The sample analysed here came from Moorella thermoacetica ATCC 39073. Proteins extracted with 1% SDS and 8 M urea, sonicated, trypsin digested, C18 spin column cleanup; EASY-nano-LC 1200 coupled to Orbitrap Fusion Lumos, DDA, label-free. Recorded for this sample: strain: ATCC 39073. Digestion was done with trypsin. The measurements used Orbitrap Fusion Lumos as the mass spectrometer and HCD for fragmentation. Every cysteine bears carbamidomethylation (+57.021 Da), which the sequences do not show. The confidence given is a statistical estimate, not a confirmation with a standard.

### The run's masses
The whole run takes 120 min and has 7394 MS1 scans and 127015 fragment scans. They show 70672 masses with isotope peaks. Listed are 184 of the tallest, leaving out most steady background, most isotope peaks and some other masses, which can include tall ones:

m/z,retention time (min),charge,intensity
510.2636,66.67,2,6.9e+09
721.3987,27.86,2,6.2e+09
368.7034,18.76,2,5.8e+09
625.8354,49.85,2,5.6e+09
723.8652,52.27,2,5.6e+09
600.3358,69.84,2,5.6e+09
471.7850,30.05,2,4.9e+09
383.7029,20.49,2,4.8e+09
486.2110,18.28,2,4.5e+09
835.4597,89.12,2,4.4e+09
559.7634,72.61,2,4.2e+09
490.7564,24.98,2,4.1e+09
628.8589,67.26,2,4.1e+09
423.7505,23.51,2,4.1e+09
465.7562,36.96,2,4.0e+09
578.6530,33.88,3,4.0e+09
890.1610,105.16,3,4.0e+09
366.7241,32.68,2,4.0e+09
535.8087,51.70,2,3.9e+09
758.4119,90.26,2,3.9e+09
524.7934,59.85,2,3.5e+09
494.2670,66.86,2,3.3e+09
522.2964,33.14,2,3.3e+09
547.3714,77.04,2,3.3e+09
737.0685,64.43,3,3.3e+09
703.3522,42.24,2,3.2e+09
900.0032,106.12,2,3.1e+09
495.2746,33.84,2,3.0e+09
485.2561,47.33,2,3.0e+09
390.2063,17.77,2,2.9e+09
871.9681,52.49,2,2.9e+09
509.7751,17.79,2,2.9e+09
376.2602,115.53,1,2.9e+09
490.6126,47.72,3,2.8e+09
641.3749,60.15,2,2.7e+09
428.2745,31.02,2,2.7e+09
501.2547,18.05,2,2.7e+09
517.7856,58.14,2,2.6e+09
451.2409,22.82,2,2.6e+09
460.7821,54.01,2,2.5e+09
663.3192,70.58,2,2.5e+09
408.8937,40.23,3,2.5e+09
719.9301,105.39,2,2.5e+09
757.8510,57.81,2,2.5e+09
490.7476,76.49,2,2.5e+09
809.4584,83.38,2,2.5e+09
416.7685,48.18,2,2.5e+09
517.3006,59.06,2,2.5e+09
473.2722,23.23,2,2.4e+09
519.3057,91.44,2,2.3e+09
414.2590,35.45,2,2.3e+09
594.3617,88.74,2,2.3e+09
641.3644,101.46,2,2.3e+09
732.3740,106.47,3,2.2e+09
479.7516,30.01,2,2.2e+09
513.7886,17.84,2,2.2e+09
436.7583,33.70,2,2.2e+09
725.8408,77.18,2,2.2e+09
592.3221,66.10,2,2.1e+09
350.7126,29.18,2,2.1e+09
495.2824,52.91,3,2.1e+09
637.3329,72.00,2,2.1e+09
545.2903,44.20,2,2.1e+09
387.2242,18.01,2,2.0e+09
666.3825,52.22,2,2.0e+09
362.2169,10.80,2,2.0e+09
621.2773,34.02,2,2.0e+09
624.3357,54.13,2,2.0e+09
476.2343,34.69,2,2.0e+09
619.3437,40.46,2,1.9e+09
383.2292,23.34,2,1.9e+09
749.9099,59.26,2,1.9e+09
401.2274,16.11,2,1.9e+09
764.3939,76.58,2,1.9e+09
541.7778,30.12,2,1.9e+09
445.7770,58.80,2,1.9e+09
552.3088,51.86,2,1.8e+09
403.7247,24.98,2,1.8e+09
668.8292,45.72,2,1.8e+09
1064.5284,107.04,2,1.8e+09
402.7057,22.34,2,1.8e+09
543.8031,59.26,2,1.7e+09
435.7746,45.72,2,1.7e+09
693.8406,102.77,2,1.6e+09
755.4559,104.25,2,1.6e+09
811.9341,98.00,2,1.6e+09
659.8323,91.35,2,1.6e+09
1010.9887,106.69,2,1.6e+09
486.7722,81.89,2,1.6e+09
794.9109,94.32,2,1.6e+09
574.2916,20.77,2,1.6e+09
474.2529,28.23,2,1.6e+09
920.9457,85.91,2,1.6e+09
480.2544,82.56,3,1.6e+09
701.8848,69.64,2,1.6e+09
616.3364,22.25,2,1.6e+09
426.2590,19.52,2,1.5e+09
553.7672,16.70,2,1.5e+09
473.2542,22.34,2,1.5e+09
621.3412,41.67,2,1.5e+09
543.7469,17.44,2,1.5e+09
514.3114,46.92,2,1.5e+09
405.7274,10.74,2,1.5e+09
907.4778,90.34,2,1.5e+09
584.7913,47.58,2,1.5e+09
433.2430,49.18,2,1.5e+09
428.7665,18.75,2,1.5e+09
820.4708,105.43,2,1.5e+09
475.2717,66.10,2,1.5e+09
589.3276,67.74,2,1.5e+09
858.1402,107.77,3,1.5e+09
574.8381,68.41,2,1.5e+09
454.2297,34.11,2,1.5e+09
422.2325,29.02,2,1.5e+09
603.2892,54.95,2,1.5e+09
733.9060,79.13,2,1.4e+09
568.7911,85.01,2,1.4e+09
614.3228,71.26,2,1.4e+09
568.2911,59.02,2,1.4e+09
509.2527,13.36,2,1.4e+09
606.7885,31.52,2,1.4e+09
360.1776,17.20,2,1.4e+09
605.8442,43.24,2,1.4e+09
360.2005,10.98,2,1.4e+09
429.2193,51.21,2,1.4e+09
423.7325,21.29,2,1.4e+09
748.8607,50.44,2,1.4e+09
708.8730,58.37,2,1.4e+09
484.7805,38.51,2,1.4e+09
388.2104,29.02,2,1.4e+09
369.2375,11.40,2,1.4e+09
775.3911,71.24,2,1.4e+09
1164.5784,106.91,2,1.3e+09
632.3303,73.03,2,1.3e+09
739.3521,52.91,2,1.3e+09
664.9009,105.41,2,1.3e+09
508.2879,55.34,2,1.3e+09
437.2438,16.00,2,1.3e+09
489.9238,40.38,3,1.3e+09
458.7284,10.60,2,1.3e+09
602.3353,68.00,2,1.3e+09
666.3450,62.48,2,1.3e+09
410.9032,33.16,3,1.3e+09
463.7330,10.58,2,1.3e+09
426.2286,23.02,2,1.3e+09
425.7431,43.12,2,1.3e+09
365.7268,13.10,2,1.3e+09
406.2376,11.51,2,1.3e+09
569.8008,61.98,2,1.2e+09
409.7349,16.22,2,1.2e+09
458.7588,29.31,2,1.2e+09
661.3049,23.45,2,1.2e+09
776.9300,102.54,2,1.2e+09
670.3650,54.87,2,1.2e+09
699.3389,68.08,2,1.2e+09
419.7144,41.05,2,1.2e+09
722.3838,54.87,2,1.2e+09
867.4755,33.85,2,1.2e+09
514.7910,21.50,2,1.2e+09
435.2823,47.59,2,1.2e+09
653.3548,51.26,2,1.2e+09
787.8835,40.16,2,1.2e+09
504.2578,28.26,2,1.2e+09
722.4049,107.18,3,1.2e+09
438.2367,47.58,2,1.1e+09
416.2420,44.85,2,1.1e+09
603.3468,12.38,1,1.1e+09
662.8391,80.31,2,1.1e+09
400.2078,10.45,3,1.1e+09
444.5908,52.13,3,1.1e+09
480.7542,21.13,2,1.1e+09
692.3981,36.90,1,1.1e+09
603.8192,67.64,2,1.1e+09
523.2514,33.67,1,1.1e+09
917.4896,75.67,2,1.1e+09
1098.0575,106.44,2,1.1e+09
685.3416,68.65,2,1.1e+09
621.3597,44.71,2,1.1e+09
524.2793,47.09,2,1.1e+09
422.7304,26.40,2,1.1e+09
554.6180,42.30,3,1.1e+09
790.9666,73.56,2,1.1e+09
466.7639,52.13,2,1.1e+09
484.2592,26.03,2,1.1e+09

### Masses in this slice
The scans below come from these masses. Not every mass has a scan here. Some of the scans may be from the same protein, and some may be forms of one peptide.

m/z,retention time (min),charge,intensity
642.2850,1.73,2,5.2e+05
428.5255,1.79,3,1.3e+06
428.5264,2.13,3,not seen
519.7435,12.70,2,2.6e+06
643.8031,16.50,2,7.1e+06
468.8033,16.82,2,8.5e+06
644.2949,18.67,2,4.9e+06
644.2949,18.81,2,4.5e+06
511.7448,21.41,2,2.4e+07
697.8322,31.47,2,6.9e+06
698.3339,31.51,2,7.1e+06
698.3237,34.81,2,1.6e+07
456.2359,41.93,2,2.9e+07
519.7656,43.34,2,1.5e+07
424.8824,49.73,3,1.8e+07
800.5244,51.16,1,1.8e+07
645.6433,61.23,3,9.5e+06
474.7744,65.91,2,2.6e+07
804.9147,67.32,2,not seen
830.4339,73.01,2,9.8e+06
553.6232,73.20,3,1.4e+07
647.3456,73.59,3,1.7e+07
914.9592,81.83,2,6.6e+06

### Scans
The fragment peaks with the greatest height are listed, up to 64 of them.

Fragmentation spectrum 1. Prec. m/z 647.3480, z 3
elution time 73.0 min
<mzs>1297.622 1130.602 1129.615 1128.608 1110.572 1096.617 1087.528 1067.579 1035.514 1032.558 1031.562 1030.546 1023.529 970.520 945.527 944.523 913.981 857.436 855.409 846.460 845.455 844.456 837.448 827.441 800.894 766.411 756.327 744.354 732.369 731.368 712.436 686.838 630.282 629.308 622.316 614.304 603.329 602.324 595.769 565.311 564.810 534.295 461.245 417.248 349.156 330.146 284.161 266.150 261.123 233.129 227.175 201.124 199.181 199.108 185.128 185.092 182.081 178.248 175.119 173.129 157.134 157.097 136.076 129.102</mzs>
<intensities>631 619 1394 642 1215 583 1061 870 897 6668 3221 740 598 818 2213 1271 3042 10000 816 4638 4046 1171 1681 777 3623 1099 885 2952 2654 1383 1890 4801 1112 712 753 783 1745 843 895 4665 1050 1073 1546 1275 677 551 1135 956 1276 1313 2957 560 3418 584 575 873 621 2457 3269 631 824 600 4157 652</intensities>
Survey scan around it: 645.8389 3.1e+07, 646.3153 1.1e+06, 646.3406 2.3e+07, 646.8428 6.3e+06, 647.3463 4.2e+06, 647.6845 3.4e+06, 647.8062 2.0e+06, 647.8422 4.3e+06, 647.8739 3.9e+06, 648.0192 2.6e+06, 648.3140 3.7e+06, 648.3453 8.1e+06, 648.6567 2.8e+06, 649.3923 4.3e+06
Ion assignments:
  175.119 y_1
  417.248 y_3
  1087.528 y_9
  622.316 y_10^2
  686.838 y_11^2
  744.354 y_12^2
  800.894 y_13^2
  857.436 y_14^2
  913.981 y_15^2
  227.175 b_2
  199.181 a_2
  970.520 precursor^2
Candidate peptides:
* ILLIDERPEEVTDIER | 0.99

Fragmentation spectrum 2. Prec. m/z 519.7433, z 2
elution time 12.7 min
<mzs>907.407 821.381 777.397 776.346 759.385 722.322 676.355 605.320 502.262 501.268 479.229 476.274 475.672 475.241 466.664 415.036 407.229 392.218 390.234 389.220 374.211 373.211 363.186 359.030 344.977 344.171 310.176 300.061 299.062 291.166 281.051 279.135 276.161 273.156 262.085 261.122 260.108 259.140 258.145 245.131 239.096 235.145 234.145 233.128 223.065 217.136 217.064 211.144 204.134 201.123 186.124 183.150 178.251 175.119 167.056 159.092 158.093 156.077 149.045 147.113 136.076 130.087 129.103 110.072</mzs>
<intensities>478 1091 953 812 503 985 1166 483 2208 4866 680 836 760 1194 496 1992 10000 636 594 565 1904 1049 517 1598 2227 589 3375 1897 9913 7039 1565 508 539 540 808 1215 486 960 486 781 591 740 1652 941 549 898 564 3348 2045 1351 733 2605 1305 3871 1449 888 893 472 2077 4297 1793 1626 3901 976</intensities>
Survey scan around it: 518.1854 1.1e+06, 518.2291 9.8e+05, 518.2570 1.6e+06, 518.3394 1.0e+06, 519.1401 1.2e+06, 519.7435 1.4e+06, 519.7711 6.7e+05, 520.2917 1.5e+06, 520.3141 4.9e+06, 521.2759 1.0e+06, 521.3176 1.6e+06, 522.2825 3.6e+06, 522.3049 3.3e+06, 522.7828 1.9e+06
Ion assignments:
  147.113 y_1
  234.145 y_2
  363.186 y_3
  476.274 y_4
  605.320 y_5
  676.355 y_6
  777.397 y_7
  262.085 b_2
  129.103 y_1-H2O
  130.087 y_1-NH3
  759.385 y_7-H2O
Candidate peptides:
* M(+15.99)NTAELESK | 0.90

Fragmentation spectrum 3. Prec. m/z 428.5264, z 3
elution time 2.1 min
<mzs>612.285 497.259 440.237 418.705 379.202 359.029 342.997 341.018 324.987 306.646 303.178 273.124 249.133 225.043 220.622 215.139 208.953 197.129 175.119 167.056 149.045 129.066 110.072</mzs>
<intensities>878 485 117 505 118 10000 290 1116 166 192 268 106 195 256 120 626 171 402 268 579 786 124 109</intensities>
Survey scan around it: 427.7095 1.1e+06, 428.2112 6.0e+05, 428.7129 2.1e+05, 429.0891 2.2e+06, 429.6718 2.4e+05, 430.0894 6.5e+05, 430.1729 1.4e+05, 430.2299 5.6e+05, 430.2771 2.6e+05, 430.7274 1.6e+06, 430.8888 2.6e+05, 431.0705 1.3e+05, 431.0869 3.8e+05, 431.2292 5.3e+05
Ion assignments:
  175.119 y_1
  110.072 imm. H
Candidate peptides:
* EQQEHQEEAR | 0.60

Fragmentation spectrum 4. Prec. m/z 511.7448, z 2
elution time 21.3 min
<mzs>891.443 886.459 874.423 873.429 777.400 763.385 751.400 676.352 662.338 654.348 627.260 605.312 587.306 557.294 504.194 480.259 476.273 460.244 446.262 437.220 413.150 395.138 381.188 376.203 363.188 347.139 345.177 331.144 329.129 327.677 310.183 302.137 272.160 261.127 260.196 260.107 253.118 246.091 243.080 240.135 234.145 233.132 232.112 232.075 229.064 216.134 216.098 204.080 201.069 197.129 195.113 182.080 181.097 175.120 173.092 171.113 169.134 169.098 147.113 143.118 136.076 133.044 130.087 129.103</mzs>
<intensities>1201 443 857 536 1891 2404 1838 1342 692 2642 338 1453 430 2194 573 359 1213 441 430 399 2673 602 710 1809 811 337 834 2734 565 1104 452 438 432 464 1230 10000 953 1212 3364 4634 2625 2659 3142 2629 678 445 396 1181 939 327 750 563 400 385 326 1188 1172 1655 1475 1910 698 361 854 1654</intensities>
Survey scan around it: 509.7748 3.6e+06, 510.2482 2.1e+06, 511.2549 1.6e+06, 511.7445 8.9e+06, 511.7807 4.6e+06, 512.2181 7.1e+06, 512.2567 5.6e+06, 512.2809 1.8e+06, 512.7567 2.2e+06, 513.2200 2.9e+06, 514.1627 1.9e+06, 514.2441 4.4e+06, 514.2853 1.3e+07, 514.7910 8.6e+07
Compared with scan 2, this peptide measures about 16.00 Da lighter. Recurring here: scan 2's y_1, y_2, y_3, y_4, y_5, y_6 and y_7. Shifted by that mass: that scan's b_2 to 246.091.
Ion assignments:
  147.113 y_1
  234.145 y_2
  363.188 y_3
  476.273 y_4
  605.312 y_5
  676.352 y_6
  777.400 y_7
  891.443 y_8
  246.091 b_2
  347.139 b_3
  129.103 y_1-H2O
  130.087 y_1-NH3
  216.134 y_2-H2O
  345.177 y_3-H2O
  587.306 y_5-H2O
  873.429 y_8-H2O
  874.423 y_8-NH3
  437.220 y_8-H2O^2
  229.064 b_2-NH3
  329.129 b_3-H2O
  302.137 internal TAE
Candidate peptides:
* MNTAELESK | 0.99
Likely also present: GLTPPPPTDK [z=2] - b_2 171.113, b_3 272.160, y_4 460.244, y_5 557.294, y_6 654.348, y_7 751.400

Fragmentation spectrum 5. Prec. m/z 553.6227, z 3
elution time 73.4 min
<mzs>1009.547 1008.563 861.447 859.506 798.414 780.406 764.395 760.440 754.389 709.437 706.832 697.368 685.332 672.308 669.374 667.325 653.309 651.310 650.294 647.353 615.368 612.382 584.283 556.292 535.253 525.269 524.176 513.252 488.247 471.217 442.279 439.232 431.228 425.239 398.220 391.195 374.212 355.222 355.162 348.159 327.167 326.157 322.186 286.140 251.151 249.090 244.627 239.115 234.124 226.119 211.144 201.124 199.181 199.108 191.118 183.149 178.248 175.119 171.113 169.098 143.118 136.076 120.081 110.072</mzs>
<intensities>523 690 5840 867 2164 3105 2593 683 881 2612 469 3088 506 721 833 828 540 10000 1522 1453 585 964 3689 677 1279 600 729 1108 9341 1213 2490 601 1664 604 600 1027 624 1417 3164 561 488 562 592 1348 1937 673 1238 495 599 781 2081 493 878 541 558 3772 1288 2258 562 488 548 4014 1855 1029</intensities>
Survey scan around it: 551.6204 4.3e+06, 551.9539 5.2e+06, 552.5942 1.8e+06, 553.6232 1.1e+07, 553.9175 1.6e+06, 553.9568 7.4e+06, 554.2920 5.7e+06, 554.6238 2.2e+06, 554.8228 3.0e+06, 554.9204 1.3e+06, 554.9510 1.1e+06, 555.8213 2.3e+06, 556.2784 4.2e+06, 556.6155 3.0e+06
Ion assignments:
  175.119 y_1
  391.195 y_3
  488.247 y_4
  244.627 y_4^2
  651.310 y_5
  326.157 y_5^2
  764.395 y_6
  861.447 y_7
  431.228 y_7^2
  251.151 b_2
  398.220 b_3
  584.283 b_5
  697.368 b_6
  798.414 b_7
  471.217 y_4-NH3
  780.406 b_7-H2O
  439.232 b_8-H2O^2
  556.292 a_5
  669.374 a_6
  171.113 internal TP-CO
  183.149 internal PI-CO
  199.108 internal TP
  211.144 internal PI
  110.072 imm. H
  120.081 imm. F
  136.076 imm. Y
Candidate peptides:
* LHFDALTPIYPSER | 0.99

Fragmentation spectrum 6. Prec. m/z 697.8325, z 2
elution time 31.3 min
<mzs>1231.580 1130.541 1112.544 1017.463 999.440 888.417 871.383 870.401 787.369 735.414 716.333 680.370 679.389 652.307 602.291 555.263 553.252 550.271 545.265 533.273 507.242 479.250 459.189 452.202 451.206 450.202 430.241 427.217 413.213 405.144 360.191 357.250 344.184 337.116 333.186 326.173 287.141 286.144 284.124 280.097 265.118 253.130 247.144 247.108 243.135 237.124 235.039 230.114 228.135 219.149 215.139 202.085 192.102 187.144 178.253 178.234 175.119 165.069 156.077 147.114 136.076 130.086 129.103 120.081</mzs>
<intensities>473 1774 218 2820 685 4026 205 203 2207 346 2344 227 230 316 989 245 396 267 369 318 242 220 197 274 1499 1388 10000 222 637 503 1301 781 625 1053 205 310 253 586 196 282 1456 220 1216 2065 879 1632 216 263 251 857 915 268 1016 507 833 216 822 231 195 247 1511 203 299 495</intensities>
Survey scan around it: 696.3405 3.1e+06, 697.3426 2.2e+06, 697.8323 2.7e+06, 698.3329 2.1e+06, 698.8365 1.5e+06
Ion assignments:
  175.119 y_1
  333.186 y_3
  430.241 y_4
  545.265 y_5
  602.291 y_6
  716.333 y_7
  787.369 y_8
  888.417 y_9
  1017.463 y_10
  1130.541 y_11
  1231.580 y_12
  265.118 b_2
  507.242 b_4
  413.213 y_4-NH3
  870.401 y_9-H2O
  871.383 y_9-NH3
  999.440 y_10-H2O
  1112.544 y_11-H2O
  247.108 b_2-H2O
  360.191 b_3-H2O
  237.124 a_2
  479.250 a_4
  187.144 internal TL-CO
  215.139 internal TL
  243.135 internal LE
  326.173 internal TLE-H2O
  344.184 internal TLE
  136.076 imm. Y
Candidate peptides:
* YTLETANGDPSAR | 0.99

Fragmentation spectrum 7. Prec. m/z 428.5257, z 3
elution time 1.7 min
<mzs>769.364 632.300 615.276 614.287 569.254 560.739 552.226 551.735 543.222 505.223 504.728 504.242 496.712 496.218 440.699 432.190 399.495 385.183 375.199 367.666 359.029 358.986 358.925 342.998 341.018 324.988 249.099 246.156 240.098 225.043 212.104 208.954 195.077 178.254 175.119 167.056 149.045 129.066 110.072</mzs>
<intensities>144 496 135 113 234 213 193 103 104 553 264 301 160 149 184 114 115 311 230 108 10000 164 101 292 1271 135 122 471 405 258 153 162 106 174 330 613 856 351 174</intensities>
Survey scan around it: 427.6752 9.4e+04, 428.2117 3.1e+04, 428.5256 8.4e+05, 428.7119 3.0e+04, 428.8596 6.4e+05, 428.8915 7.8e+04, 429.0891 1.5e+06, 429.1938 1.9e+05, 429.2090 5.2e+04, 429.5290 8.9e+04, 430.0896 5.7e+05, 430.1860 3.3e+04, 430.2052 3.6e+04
Ion assignments:
  175.119 y_1
  246.156 y_2
  375.199 y_3
  504.242 y_4
  632.300 y_5
  769.364 y_6
  385.183 y_6^2
  614.287 y_5-H2O
  615.276 y_5-NH3
  440.699 y_7-H2O^2
  504.728 y_8-H2O^2
  505.223 y_8-NH3^2
  569.254 y_9-NH3^2
  240.098 b_2-H2O
  110.072 imm. H
Candidate peptides:
* EQQEHQEEAR | 0.99

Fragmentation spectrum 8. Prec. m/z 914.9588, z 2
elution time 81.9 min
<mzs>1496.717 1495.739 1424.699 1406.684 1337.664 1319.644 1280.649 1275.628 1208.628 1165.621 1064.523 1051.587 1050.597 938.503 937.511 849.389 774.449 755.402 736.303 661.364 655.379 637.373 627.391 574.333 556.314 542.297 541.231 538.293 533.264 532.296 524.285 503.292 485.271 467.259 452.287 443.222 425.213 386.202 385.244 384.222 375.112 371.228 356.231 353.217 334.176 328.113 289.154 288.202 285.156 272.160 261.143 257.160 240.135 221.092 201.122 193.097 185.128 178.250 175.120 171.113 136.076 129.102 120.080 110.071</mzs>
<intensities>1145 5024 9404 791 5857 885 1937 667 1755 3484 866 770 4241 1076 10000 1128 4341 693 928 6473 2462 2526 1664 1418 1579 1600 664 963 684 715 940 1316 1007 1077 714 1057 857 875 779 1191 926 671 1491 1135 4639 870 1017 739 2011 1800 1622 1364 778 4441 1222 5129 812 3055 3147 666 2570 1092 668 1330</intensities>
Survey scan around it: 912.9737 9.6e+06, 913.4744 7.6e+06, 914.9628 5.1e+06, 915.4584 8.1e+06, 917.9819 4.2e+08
Ion assignments:
  175.120 y_1
  288.202 y_2
  503.292 y_4
  574.333 y_5
  661.364 y_6
  774.449 y_7
  937.511 y_8
  1050.597 y_9
  1165.621 y_10
  1280.649 y_11
  1337.664 y_12
  1424.699 y_13
  1495.739 y_14
  221.092 b_2
  334.176 b_3
  556.314 y_5-H2O
  1319.644 y_12-H2O
  1406.684 y_13-H2O
  193.097 a_2
  185.128 internal LA
  201.122 internal IS
  272.160 internal LAS
  375.112 internal SGDD
  136.076 imm. Y
Candidate peptides:
* GYLASGDDIYISASQIR | 0.99

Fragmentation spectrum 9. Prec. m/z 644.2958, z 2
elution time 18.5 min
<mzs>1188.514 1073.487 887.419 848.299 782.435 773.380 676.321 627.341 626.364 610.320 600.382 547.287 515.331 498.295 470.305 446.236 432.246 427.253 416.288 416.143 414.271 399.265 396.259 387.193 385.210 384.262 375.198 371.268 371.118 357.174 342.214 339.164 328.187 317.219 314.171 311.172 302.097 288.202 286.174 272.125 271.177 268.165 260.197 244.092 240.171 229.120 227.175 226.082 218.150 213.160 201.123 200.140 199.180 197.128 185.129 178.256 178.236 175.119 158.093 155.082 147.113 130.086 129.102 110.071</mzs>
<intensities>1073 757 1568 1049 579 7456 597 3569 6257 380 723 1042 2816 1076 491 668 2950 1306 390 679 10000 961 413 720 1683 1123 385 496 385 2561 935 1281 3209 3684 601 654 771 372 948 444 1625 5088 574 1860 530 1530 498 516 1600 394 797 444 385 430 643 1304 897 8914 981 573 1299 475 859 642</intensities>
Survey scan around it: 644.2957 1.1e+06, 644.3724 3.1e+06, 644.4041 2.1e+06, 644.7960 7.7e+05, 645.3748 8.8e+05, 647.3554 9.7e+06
Ion assignments:
  175.119 y_1
  375.198 y_3
  446.236 y_4
  547.287 y_5
  676.321 y_6
  773.380 y_7
  387.193 y_7^2
  887.419 y_8
  1073.487 y_10
  1188.514 y_11
  272.125 b_3
  158.093 y_1-NH3
  302.097 internal N(+0.98)GE
  416.143 internal N(+0.98)GEN
Candidate peptides:
* VN(+0.98)GENPETAAER | 0.99

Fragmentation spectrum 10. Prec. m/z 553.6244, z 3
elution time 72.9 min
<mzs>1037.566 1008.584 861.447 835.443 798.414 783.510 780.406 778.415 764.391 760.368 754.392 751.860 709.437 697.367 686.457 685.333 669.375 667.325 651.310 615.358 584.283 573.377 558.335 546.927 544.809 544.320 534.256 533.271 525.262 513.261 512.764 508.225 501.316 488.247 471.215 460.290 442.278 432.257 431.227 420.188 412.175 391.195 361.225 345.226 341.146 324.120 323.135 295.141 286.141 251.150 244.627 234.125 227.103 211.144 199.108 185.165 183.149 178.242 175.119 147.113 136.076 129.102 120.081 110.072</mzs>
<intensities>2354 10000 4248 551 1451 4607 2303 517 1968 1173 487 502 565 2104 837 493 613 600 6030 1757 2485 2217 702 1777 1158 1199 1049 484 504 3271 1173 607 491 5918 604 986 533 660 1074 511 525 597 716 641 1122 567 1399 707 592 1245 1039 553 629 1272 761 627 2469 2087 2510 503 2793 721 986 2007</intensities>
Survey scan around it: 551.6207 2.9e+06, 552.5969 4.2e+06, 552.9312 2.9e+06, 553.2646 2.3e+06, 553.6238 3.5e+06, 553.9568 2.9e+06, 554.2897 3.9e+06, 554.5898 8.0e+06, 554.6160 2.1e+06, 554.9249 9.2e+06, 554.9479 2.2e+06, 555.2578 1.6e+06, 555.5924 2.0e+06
Same precursor as scan 5. Shared peaks include that scan's y_1, y_3, y_4, y_4^2, y_5, y_6, y_7 and y_7^2.
Ion assignments:
  175.119 y_1
  391.195 y_3
  488.247 y_4
  244.627 y_4^2
  651.310 y_5
  764.391 y_6
  861.447 y_7
  431.227 y_7^2
  251.150 b_2
  584.283 b_5
  697.367 b_6
  798.414 b_7
  471.215 y_4-NH3
  780.406 b_7-H2O
  669.375 a_6
  183.149 internal PI-CO
  199.108 internal TP
  211.144 internal PI
  110.072 imm. H
  120.081 imm. F
  136.076 imm. Y
Candidate peptides:
* LHFDALTPIYPSER | 0.99

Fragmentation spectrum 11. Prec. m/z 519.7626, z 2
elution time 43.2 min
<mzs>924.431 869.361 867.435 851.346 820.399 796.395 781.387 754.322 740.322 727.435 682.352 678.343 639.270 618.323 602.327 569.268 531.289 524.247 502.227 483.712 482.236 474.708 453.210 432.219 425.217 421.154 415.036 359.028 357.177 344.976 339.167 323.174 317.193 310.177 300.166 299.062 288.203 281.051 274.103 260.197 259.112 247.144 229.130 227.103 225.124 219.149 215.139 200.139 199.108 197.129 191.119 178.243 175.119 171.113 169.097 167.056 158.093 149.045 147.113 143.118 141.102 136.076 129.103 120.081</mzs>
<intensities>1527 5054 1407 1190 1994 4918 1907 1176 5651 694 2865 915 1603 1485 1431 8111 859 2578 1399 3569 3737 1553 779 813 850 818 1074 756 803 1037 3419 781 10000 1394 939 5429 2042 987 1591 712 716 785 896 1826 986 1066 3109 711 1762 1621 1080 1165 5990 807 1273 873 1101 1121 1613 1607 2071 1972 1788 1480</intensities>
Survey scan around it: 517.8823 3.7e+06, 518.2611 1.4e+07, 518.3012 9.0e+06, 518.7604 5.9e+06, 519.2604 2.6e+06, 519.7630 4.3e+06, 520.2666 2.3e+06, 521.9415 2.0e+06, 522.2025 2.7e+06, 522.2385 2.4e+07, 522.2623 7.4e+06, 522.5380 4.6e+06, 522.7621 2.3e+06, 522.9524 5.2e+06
Ion assignments:
  175.119 y_1
  425.217 y_3
  482.236 y_4
  569.268 y_5
  682.352 y_6
  796.395 y_7
  357.177 b_3
  158.093 y_1-NH3
  225.124 b_2-H2O
  339.167 b_3-H2O
  215.139 a_2
  136.076 imm. Y
Candidate peptides:
* ELNLSGYSR | 0.99
Likely also present: AFSMAVEAGR [z=2] - y_4 432.219, y_5 531.289, y_6 602.327, y_8 820.399

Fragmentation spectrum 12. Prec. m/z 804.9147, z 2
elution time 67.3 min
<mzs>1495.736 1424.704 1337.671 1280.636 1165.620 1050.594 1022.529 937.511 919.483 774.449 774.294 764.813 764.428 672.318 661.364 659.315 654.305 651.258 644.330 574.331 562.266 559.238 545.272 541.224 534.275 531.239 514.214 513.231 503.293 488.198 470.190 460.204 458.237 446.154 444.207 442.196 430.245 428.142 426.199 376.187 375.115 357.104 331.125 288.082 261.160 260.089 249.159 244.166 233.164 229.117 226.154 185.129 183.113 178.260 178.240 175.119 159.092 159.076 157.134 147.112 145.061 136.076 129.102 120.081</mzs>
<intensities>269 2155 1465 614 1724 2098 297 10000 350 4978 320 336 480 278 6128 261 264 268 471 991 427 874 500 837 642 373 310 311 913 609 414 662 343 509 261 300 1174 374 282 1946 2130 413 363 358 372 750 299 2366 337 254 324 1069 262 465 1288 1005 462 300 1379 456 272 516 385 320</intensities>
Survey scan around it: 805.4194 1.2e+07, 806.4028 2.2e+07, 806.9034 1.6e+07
Against scan 8, the neutral mass is about 220.09 Da lighter. The peaks in common include that scan's y_6, y_7, y_8, y_9, y_10, y_12, y_13 and y_14.
Ion assignments:
  175.119 y_1
  503.293 y_4
  574.331 y_5
  661.364 y_6
  774.449 y_7
  937.511 y_8
  1050.594 y_9
  1165.620 y_10
  1337.671 y_12
  1424.704 y_13
  1495.736 y_14
  185.129 b_2
  444.207 b_5
  559.238 b_6
  672.318 b_7
  644.330 y_6-NH3
  426.199 b_5-H2O
  541.224 b_6-H2O
  654.305 b_7-H2O
  157.134 a_2
  244.166 a_3
  531.239 a_6
  145.061 internal SG
  159.076 internal AS
  229.117 internal DI
  260.089 internal SGD
  288.082 internal GDD
  331.125 internal ASGD
  375.115 internal SGDD
  136.076 imm. Y
Candidate peptides:
* LASGDDIYISASQIR | 0.99

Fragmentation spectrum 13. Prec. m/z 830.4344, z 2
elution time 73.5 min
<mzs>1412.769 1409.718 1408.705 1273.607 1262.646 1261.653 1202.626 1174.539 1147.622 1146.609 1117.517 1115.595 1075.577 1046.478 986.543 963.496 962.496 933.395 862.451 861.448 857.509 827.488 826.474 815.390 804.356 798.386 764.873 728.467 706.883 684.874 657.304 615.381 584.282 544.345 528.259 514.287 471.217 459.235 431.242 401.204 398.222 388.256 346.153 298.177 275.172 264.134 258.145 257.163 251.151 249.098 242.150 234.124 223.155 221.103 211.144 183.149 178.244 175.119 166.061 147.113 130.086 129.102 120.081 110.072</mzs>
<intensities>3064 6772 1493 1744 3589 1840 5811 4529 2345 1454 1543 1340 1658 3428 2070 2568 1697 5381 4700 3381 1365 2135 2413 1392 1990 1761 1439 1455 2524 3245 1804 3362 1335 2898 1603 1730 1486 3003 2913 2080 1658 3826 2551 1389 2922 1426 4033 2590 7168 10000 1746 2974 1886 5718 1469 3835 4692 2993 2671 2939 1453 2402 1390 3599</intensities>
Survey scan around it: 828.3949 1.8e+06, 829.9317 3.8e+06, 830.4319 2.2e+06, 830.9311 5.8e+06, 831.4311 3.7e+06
Ion assignments:
  175.119 y_1
  861.448 y_7
  962.496 y_8
  1075.577 y_9
  1146.609 y_10
  1261.653 y_11
  1408.705 y_12
  251.151 b_2
  398.222 b_3
  584.282 b_5
  471.217 y_4-NH3
  764.873 y_13-NH3^2
  223.155 a_2
  110.072 imm. H
  120.081 imm. F
  862.451 y_7+i
  963.496 y_8+i
  1262.646 y_11+i
  1409.718 y_12+i
Candidate peptides:
* LHFDALTPIYPSER with an M+1 precursor | 0.99

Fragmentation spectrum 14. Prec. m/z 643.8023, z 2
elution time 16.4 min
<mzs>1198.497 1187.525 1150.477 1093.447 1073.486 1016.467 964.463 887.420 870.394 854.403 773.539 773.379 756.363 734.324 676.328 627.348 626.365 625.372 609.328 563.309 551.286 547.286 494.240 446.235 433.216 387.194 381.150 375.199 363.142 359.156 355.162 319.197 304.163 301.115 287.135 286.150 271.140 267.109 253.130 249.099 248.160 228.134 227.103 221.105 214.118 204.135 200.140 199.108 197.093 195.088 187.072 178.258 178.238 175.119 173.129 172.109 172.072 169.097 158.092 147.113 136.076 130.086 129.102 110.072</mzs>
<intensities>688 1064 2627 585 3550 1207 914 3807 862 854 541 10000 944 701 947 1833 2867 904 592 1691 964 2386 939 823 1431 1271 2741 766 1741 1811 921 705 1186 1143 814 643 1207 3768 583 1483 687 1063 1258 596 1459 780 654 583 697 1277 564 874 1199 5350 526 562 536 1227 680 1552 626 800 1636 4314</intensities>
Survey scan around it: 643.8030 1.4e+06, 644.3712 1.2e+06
Relative to scan 9, this peptide measures about 0.99 Da lighter. Shared peaks include that scan's y_3, y_4, y_5, y_6, y_7, y_7^2, y_8 and y_10. Shifted by that mass: that scan's b_3 to 271.140, y_11 to 1187.525.
Ion assignments:
  175.119 y_1
  304.163 y_2
  375.199 y_3
  446.235 y_4
  547.286 y_5
  676.328 y_6
  773.379 y_7
  387.194 y_7^2
  887.420 y_8
  1016.467 y_9
  1073.486 y_10
  1187.525 y_11
  214.118 b_2
  271.140 b_3
  158.092 y_1-NH3
  286.150 y_2-H2O
  287.135 y_2-NH3
  756.363 y_7-NH3
  870.394 y_8-NH3
  197.093 b_2-NH3
  253.130 b_3-H2O
  172.072 internal NG
  187.072 internal GE
  199.108 internal PE-CO
  227.103 internal PE
  301.115 internal NGE
Candidate peptides:
* VNGENPETAAER | 0.99

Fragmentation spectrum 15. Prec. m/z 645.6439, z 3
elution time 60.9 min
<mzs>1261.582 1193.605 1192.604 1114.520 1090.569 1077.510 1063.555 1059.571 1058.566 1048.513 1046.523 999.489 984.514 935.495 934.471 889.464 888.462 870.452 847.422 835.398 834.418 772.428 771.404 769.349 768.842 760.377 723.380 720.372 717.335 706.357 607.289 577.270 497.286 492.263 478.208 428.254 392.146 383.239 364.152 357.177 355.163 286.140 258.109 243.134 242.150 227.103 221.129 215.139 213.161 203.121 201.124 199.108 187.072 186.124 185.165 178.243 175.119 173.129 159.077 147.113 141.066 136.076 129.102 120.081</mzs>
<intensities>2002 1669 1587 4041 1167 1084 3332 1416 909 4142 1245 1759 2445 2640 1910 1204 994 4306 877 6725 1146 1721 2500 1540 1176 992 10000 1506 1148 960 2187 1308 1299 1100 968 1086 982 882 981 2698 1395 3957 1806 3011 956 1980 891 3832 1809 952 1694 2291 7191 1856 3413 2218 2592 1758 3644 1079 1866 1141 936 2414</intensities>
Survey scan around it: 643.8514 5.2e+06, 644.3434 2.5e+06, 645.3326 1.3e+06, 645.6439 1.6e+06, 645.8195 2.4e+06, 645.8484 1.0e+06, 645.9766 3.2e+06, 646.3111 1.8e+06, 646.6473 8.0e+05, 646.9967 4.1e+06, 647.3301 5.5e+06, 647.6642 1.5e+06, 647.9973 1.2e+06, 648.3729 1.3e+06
Ion assignments:
  147.113 y_1
  383.239 y_3
  497.286 y_4
  723.380 y_6
  870.452 y_7
  999.489 y_8
  1114.520 y_9
  1261.582 y_10
  187.072 b_2
  286.140 b_3
  129.102 y_1-H2O
  706.357 y_6-NH3
  159.077 a_2
  364.152 internal TFD
  392.146 internal FDE
  478.208 internal PENH
  577.270 internal PENHV
  120.081 imm. F
Candidate peptides:
* GEVISSTFDEFPENHVK | 0.99

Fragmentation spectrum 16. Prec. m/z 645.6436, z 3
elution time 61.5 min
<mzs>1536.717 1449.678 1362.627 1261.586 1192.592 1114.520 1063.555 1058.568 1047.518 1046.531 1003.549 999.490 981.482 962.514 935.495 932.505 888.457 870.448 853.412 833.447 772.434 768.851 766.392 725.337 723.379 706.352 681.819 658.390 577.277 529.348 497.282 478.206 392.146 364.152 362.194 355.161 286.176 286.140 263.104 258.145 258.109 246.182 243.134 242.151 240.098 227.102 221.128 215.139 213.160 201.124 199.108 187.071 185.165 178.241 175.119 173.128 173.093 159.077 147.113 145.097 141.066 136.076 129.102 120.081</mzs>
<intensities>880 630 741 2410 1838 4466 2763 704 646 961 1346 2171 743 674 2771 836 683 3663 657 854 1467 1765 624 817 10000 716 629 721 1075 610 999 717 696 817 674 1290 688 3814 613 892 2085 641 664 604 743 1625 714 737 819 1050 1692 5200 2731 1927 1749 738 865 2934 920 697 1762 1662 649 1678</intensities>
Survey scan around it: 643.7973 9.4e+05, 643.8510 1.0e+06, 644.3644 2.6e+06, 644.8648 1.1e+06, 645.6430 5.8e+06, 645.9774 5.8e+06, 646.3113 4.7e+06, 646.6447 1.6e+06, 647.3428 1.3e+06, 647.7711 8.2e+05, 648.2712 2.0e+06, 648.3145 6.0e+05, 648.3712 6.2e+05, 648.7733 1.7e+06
Same precursor as scan 15. Shared peaks include that scan's b_3, y_1, y_4, y_6, y_7, y_8, y_9 and y_10.
Ion assignments:
  147.113 y_1
  246.182 y_2
  497.282 y_4
  723.379 y_6
  362.194 y_6^2
  870.448 y_7
  999.490 y_8
  1114.520 y_9
  1261.586 y_10
  1362.627 y_11
  681.819 y_11^2
  1449.678 y_12
  725.337 y_12^2
  768.851 y_13^2
  187.071 b_2
  286.140 b_3
  129.102 y_1-H2O
  706.352 y_6-NH3
  981.482 y_8-H2O
  159.077 a_2
  258.145 a_3
  173.128 internal IS-CO
  185.165 internal VI-CO
  199.108 internal PE-CO
  201.124 internal IS
  213.160 internal VI
  227.102 internal PE
  263.104 internal FD
  364.152 internal TFD
  392.146 internal FDE
  478.206 internal PENH
  577.277 internal PENHV
  120.081 imm. F
Candidate peptides:
* GEVISSTFDEFPENHVK | 0.99

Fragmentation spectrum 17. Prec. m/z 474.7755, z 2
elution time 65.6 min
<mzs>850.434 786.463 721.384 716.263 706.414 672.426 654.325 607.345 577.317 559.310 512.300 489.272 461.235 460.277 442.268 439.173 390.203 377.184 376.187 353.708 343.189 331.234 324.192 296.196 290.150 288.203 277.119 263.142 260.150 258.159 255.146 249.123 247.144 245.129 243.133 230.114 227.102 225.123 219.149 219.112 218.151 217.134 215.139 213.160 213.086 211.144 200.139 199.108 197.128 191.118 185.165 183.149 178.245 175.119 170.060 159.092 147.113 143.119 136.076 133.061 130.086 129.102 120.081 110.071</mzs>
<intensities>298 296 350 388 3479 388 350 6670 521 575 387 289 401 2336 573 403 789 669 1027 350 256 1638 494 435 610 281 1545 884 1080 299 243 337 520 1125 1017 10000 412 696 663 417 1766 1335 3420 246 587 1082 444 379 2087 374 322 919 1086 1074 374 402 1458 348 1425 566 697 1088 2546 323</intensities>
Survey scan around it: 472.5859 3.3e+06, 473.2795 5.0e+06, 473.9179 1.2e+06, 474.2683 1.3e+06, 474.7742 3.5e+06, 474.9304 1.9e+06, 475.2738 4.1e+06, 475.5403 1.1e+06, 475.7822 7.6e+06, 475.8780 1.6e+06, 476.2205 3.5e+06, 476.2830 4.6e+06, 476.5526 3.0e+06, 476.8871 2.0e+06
Ion assignments:
  147.113 y_1
  218.151 y_2
  331.234 y_3
  460.277 y_4
  607.345 y_5
  706.414 y_6
  353.708 y_6^2
  243.133 b_2
  489.272 b_4
  129.102 y_1-H2O
  130.086 y_1-NH3
  200.139 y_2-H2O
  442.268 y_4-H2O
  225.123 b_2-H2O
  324.192 b_3-H2O
  215.139 a_2
  185.165 internal LV-CO
  213.160 internal LV
  219.149 internal VF-CO
  247.144 internal VF
  249.123 internal FE-CO
  277.119 internal FE
  376.187 internal VFE
  390.203 internal FEI
  120.081 imm. F
Candidate peptides:
* ELVFEIAK | 0.99

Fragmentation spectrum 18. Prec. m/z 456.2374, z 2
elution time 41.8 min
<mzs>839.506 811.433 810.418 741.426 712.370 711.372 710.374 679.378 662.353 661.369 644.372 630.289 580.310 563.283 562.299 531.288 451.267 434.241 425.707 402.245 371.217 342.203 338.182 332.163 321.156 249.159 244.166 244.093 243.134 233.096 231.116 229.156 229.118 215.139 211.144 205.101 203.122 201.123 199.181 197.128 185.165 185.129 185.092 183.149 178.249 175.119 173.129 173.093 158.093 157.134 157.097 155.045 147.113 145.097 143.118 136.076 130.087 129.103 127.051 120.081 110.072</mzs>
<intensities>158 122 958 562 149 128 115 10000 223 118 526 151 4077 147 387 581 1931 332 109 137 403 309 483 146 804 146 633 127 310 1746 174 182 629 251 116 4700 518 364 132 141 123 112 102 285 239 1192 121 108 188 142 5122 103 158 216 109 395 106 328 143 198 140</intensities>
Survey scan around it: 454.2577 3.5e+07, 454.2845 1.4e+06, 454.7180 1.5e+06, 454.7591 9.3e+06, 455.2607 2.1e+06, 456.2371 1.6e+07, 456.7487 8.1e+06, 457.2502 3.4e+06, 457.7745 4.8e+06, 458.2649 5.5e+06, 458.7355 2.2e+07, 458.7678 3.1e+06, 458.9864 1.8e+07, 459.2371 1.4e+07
Ion assignments:
  175.119 y_1
  338.182 y_2
  451.267 y_3
  580.310 y_4
  679.378 y_5
  810.418 y_6
  233.096 b_2
  332.163 b_3
  158.093 y_1-NH3
  321.156 y_2-NH3
  434.241 y_3-NH3
  562.299 y_4-H2O
  563.283 y_4-NH3
  661.369 y_5-H2O
  662.353 y_5-NH3
  205.101 a_2
  201.123 internal VE-CO
  203.122 internal MV-CO
  215.139 internal EL-CO
  229.118 internal VE
  231.116 internal MV
  243.134 internal EL
  342.203 internal VEL
  136.076 imm. Y
Candidate peptides:
* TMVELYR | 0.99
Likely also present: GNPLENLR [z=2] - y_3 402.245, y_4 531.288, y_5 644.372, y_6 741.426

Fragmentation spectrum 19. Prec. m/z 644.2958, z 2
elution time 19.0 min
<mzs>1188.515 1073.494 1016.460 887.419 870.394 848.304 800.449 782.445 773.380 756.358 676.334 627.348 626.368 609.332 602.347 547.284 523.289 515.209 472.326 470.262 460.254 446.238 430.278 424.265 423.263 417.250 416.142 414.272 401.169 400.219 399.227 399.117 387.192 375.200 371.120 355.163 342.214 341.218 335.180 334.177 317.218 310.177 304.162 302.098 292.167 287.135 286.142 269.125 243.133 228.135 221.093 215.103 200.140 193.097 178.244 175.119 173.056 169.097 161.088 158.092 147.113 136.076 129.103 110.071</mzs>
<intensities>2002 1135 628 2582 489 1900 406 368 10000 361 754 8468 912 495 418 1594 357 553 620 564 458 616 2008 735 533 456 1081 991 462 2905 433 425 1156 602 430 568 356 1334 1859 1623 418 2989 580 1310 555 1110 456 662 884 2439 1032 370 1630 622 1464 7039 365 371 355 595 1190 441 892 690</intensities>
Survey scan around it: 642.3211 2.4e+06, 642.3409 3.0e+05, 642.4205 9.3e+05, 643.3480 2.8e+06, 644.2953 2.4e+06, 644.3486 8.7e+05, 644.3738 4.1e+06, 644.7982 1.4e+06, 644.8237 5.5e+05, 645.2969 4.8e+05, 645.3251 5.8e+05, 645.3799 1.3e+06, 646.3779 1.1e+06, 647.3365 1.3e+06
The same precursor as scan 9 and at about the same time. Shared peaks include that scan's y_4, y_5, y_6, y_7, y_7^2, y_8, y_10 and y_11.
Ion assignments:
  175.119 y_1
  304.162 y_2
  375.200 y_3
  446.238 y_4
  547.284 y_5
  676.334 y_6
  773.380 y_7
  387.192 y_7^2
  887.419 y_8
  1016.460 y_9
  1073.494 y_10
  1188.515 y_11
  215.103 b_2
  401.169 b_4
  515.209 b_5
  158.092 y_1-NH3
  287.135 y_2-NH3
  756.358 y_7-NH3
  870.394 y_8-NH3
  302.098 internal N(+0.98)GE
  416.142 internal N(+0.98)GEN
Candidate peptides:
* VN(+0.98)GENPETAAER | 0.99

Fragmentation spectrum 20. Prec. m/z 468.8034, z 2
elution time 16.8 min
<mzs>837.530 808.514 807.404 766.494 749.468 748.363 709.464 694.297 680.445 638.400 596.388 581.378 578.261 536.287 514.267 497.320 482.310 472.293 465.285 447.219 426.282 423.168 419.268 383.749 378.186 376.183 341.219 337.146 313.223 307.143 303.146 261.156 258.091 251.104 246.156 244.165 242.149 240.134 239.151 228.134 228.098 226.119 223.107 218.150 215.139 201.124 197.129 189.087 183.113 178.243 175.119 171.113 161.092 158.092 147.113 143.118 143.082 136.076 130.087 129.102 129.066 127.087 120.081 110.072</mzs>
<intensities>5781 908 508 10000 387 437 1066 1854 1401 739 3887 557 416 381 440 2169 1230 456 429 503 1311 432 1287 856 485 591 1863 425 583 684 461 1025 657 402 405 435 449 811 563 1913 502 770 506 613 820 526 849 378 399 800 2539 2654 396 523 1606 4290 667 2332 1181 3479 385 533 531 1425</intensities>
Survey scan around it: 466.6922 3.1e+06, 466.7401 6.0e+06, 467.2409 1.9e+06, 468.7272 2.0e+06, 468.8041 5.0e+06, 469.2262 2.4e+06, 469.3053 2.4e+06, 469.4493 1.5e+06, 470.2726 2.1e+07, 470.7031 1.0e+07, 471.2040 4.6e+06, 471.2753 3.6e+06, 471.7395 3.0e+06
Ion assignments:
  147.113 y_1
  244.165 y_2
  497.320 y_4
  766.494 y_7
  383.749 y_7^2
  837.530 y_8
  419.268 y_8^2
  171.113 b_2
  228.134 b_3
  341.219 b_4
  596.388 b_6
  129.102 y_1-H2O
  130.087 y_1-NH3
  749.468 y_7-NH3
  143.118 a_2
  313.223 a_4
  129.066 internal AG
  242.149 internal AGL
  426.282 internal GLVR
Candidate peptides:
* VAGLVRPPK | 0.99
Likely also present: STGLMADNK [z=2] - b_2 189.087, y_2 261.156, y_3 376.183, y_4 447.219, y_5 578.261, y_7 748.363

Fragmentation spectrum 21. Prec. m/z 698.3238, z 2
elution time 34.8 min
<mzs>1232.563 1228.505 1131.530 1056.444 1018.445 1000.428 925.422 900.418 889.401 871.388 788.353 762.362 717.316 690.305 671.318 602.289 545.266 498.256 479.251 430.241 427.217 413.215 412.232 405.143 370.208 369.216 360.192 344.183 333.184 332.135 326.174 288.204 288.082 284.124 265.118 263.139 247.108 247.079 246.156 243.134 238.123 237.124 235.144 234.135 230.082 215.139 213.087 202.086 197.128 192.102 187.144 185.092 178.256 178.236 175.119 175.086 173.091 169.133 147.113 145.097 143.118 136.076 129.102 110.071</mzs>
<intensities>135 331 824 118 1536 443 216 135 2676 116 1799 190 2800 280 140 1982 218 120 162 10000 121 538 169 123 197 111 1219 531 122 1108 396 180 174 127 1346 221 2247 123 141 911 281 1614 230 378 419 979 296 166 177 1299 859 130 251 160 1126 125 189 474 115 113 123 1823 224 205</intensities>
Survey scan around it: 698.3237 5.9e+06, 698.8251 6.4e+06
Relative to scan 6, this peptide measures about 0.98 Da heavier. Shared peaks include scan 6's b_2, y_1, y_3, y_4, y_5 and y_6. Shifted by that mass: that scan's y_7 to 717.316, y_8 to 788.353, y_9 to 889.401, y_10 to 1018.445, y_11 to 1131.530.
Ion assignments:
  175.119 y_1
  246.156 y_2
  333.184 y_3
  430.241 y_4
  545.266 y_5
  602.289 y_6
  717.316 y_7
  788.353 y_8
  889.401 y_9
  1018.445 y_10
  1131.530 y_11
  265.118 b_2
  412.232 y_4-H2O
  413.215 y_4-NH3
  871.388 y_9-H2O
  1000.428 y_10-H2O
  247.108 b_2-H2O
  360.192 b_3-H2O
  237.124 a_2
  145.097 internal TA-CO
  173.091 internal TA
  185.092 internal PS
  187.144 internal TL-CO
  197.128 internal TL-H2O
  213.087 internal DP
  215.139 internal TL
  243.134 internal LE
  288.082 internal N(+0.98)GD
  344.183 internal TLE
  136.076 imm. Y
Candidate peptides:
* YTLETAN(+0.98)GDPSAR | 0.99

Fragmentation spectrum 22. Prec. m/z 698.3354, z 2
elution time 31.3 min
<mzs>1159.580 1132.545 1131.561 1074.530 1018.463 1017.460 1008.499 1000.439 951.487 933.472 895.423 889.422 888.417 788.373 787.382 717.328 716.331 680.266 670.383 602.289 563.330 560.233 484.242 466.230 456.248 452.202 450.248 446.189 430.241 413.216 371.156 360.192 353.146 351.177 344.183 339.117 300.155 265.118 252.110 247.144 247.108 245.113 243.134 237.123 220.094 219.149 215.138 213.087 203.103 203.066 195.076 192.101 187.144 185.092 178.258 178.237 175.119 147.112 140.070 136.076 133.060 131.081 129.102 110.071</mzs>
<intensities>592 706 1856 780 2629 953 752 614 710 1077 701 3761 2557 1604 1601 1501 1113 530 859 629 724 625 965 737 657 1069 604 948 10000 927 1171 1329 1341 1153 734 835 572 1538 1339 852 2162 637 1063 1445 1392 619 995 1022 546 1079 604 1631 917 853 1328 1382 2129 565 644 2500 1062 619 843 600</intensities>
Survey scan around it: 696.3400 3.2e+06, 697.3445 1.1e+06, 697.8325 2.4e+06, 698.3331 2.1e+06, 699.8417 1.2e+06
Ion assignments:
  175.119 y_1
  430.241 y_4
  602.289 y_6
  716.331 y_7
  888.417 y_9
  1017.460 y_10
  265.118 b_2
  413.216 y_4-NH3
  1000.439 y_10-NH3
  247.108 b_2-H2O
  360.192 b_3-H2O
  237.123 a_2
  344.183 internal TLE
  371.156 internal DPSA
  136.076 imm. Y
  889.422 y_9+i
  1018.463 y_10+i
Candidate peptides:
* YTLETANGDPSAR with an M+1 precursor | 0.99

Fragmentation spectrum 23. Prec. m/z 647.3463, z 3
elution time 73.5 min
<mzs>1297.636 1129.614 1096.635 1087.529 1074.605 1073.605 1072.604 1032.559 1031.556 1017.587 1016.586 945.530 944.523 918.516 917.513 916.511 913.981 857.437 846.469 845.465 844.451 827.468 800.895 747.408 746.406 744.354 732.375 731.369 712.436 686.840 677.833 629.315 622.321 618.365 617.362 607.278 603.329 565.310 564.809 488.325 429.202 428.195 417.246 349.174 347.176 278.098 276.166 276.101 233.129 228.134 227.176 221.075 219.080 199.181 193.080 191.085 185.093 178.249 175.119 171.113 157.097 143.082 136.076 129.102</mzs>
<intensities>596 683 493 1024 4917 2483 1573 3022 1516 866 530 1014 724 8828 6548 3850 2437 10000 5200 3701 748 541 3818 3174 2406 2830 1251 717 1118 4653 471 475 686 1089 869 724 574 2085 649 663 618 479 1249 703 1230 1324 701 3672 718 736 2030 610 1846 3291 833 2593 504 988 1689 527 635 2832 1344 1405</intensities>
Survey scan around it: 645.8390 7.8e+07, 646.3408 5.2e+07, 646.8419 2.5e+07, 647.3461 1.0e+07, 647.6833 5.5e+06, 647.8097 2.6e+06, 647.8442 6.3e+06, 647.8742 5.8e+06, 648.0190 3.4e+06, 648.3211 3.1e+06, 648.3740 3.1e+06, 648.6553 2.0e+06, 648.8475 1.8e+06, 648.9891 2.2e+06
The same precursor as scan 1 and at about the same time. The peaks in common include scan 1's y_3, y_9, y_10^2, y_11^2, y_12^2, y_13^2, y_14^2 and y_15^2.
Ion assignments:
  175.119 y_1
  417.246 y_3
  1087.529 y_9
  622.321 y_10^2
  686.840 y_11^2
  744.354 y_12^2
  800.895 y_13^2
  857.437 y_14^2
  913.981 y_15^2
  227.176 b_2
  677.833 y_11-H2O^2
  199.181 a_2
Candidate peptides:
* ILLIDERPEEVTDIER | 0.99

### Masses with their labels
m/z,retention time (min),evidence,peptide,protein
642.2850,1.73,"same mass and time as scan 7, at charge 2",EQQEHQEEAR,rho
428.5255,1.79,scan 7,EQQEHQEEAR,rho
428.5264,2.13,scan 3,EQQEHQEEAR (uncertain),"rho, if the peptide is right"
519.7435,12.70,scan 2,M(+15.99)NTAELESK,rho
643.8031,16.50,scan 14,VNGENPETAAER,rho
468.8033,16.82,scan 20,VAGLVRPPK,rho
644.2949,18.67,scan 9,VN(+0.98)GENPETAAER,rho
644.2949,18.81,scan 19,VN(+0.98)GENPETAAER,rho
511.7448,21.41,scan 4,MNTAELESK,rho
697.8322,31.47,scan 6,YTLETANGDPSAR,rho
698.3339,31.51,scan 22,YTLETANGDPSAR with an M+1 precursor,rho
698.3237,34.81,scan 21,YTLETAN(+0.98)GDPSAR,rho
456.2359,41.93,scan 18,TMVELYR,rho
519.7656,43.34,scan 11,ELNLSGYSR,rho
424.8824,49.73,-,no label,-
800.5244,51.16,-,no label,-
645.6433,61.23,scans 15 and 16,GEVISSTFDEFPENHVK,rho
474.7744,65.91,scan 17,ELVFEIAK,rho
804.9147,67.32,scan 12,LASGDDIYISASQIR,rho
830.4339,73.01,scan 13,LHFDALTPIYPSER with an M+1 precursor,rho
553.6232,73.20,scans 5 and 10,LHFDALTPIYPSER,rho
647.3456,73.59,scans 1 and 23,ILLIDERPEEVTDIER,rho
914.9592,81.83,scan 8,GYLASGDDIYISASQIR,rho

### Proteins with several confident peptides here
- Scans 1, 2, 4, 5, 6, 7, 8, 9, 10, 11, 12, 13, 14, 15, 16, 17, 18, 19, 20, 21, 22 and 23: 13 peptides of Transcription termination factor Rho (rho, Q2RFV5). These scans cover residues 1-16, 20-28, 33-40, 46-55, 79-95, 105-113, 127-165, 211-226 and 230-246 of its 429 residues. Scan 3 may belong here too.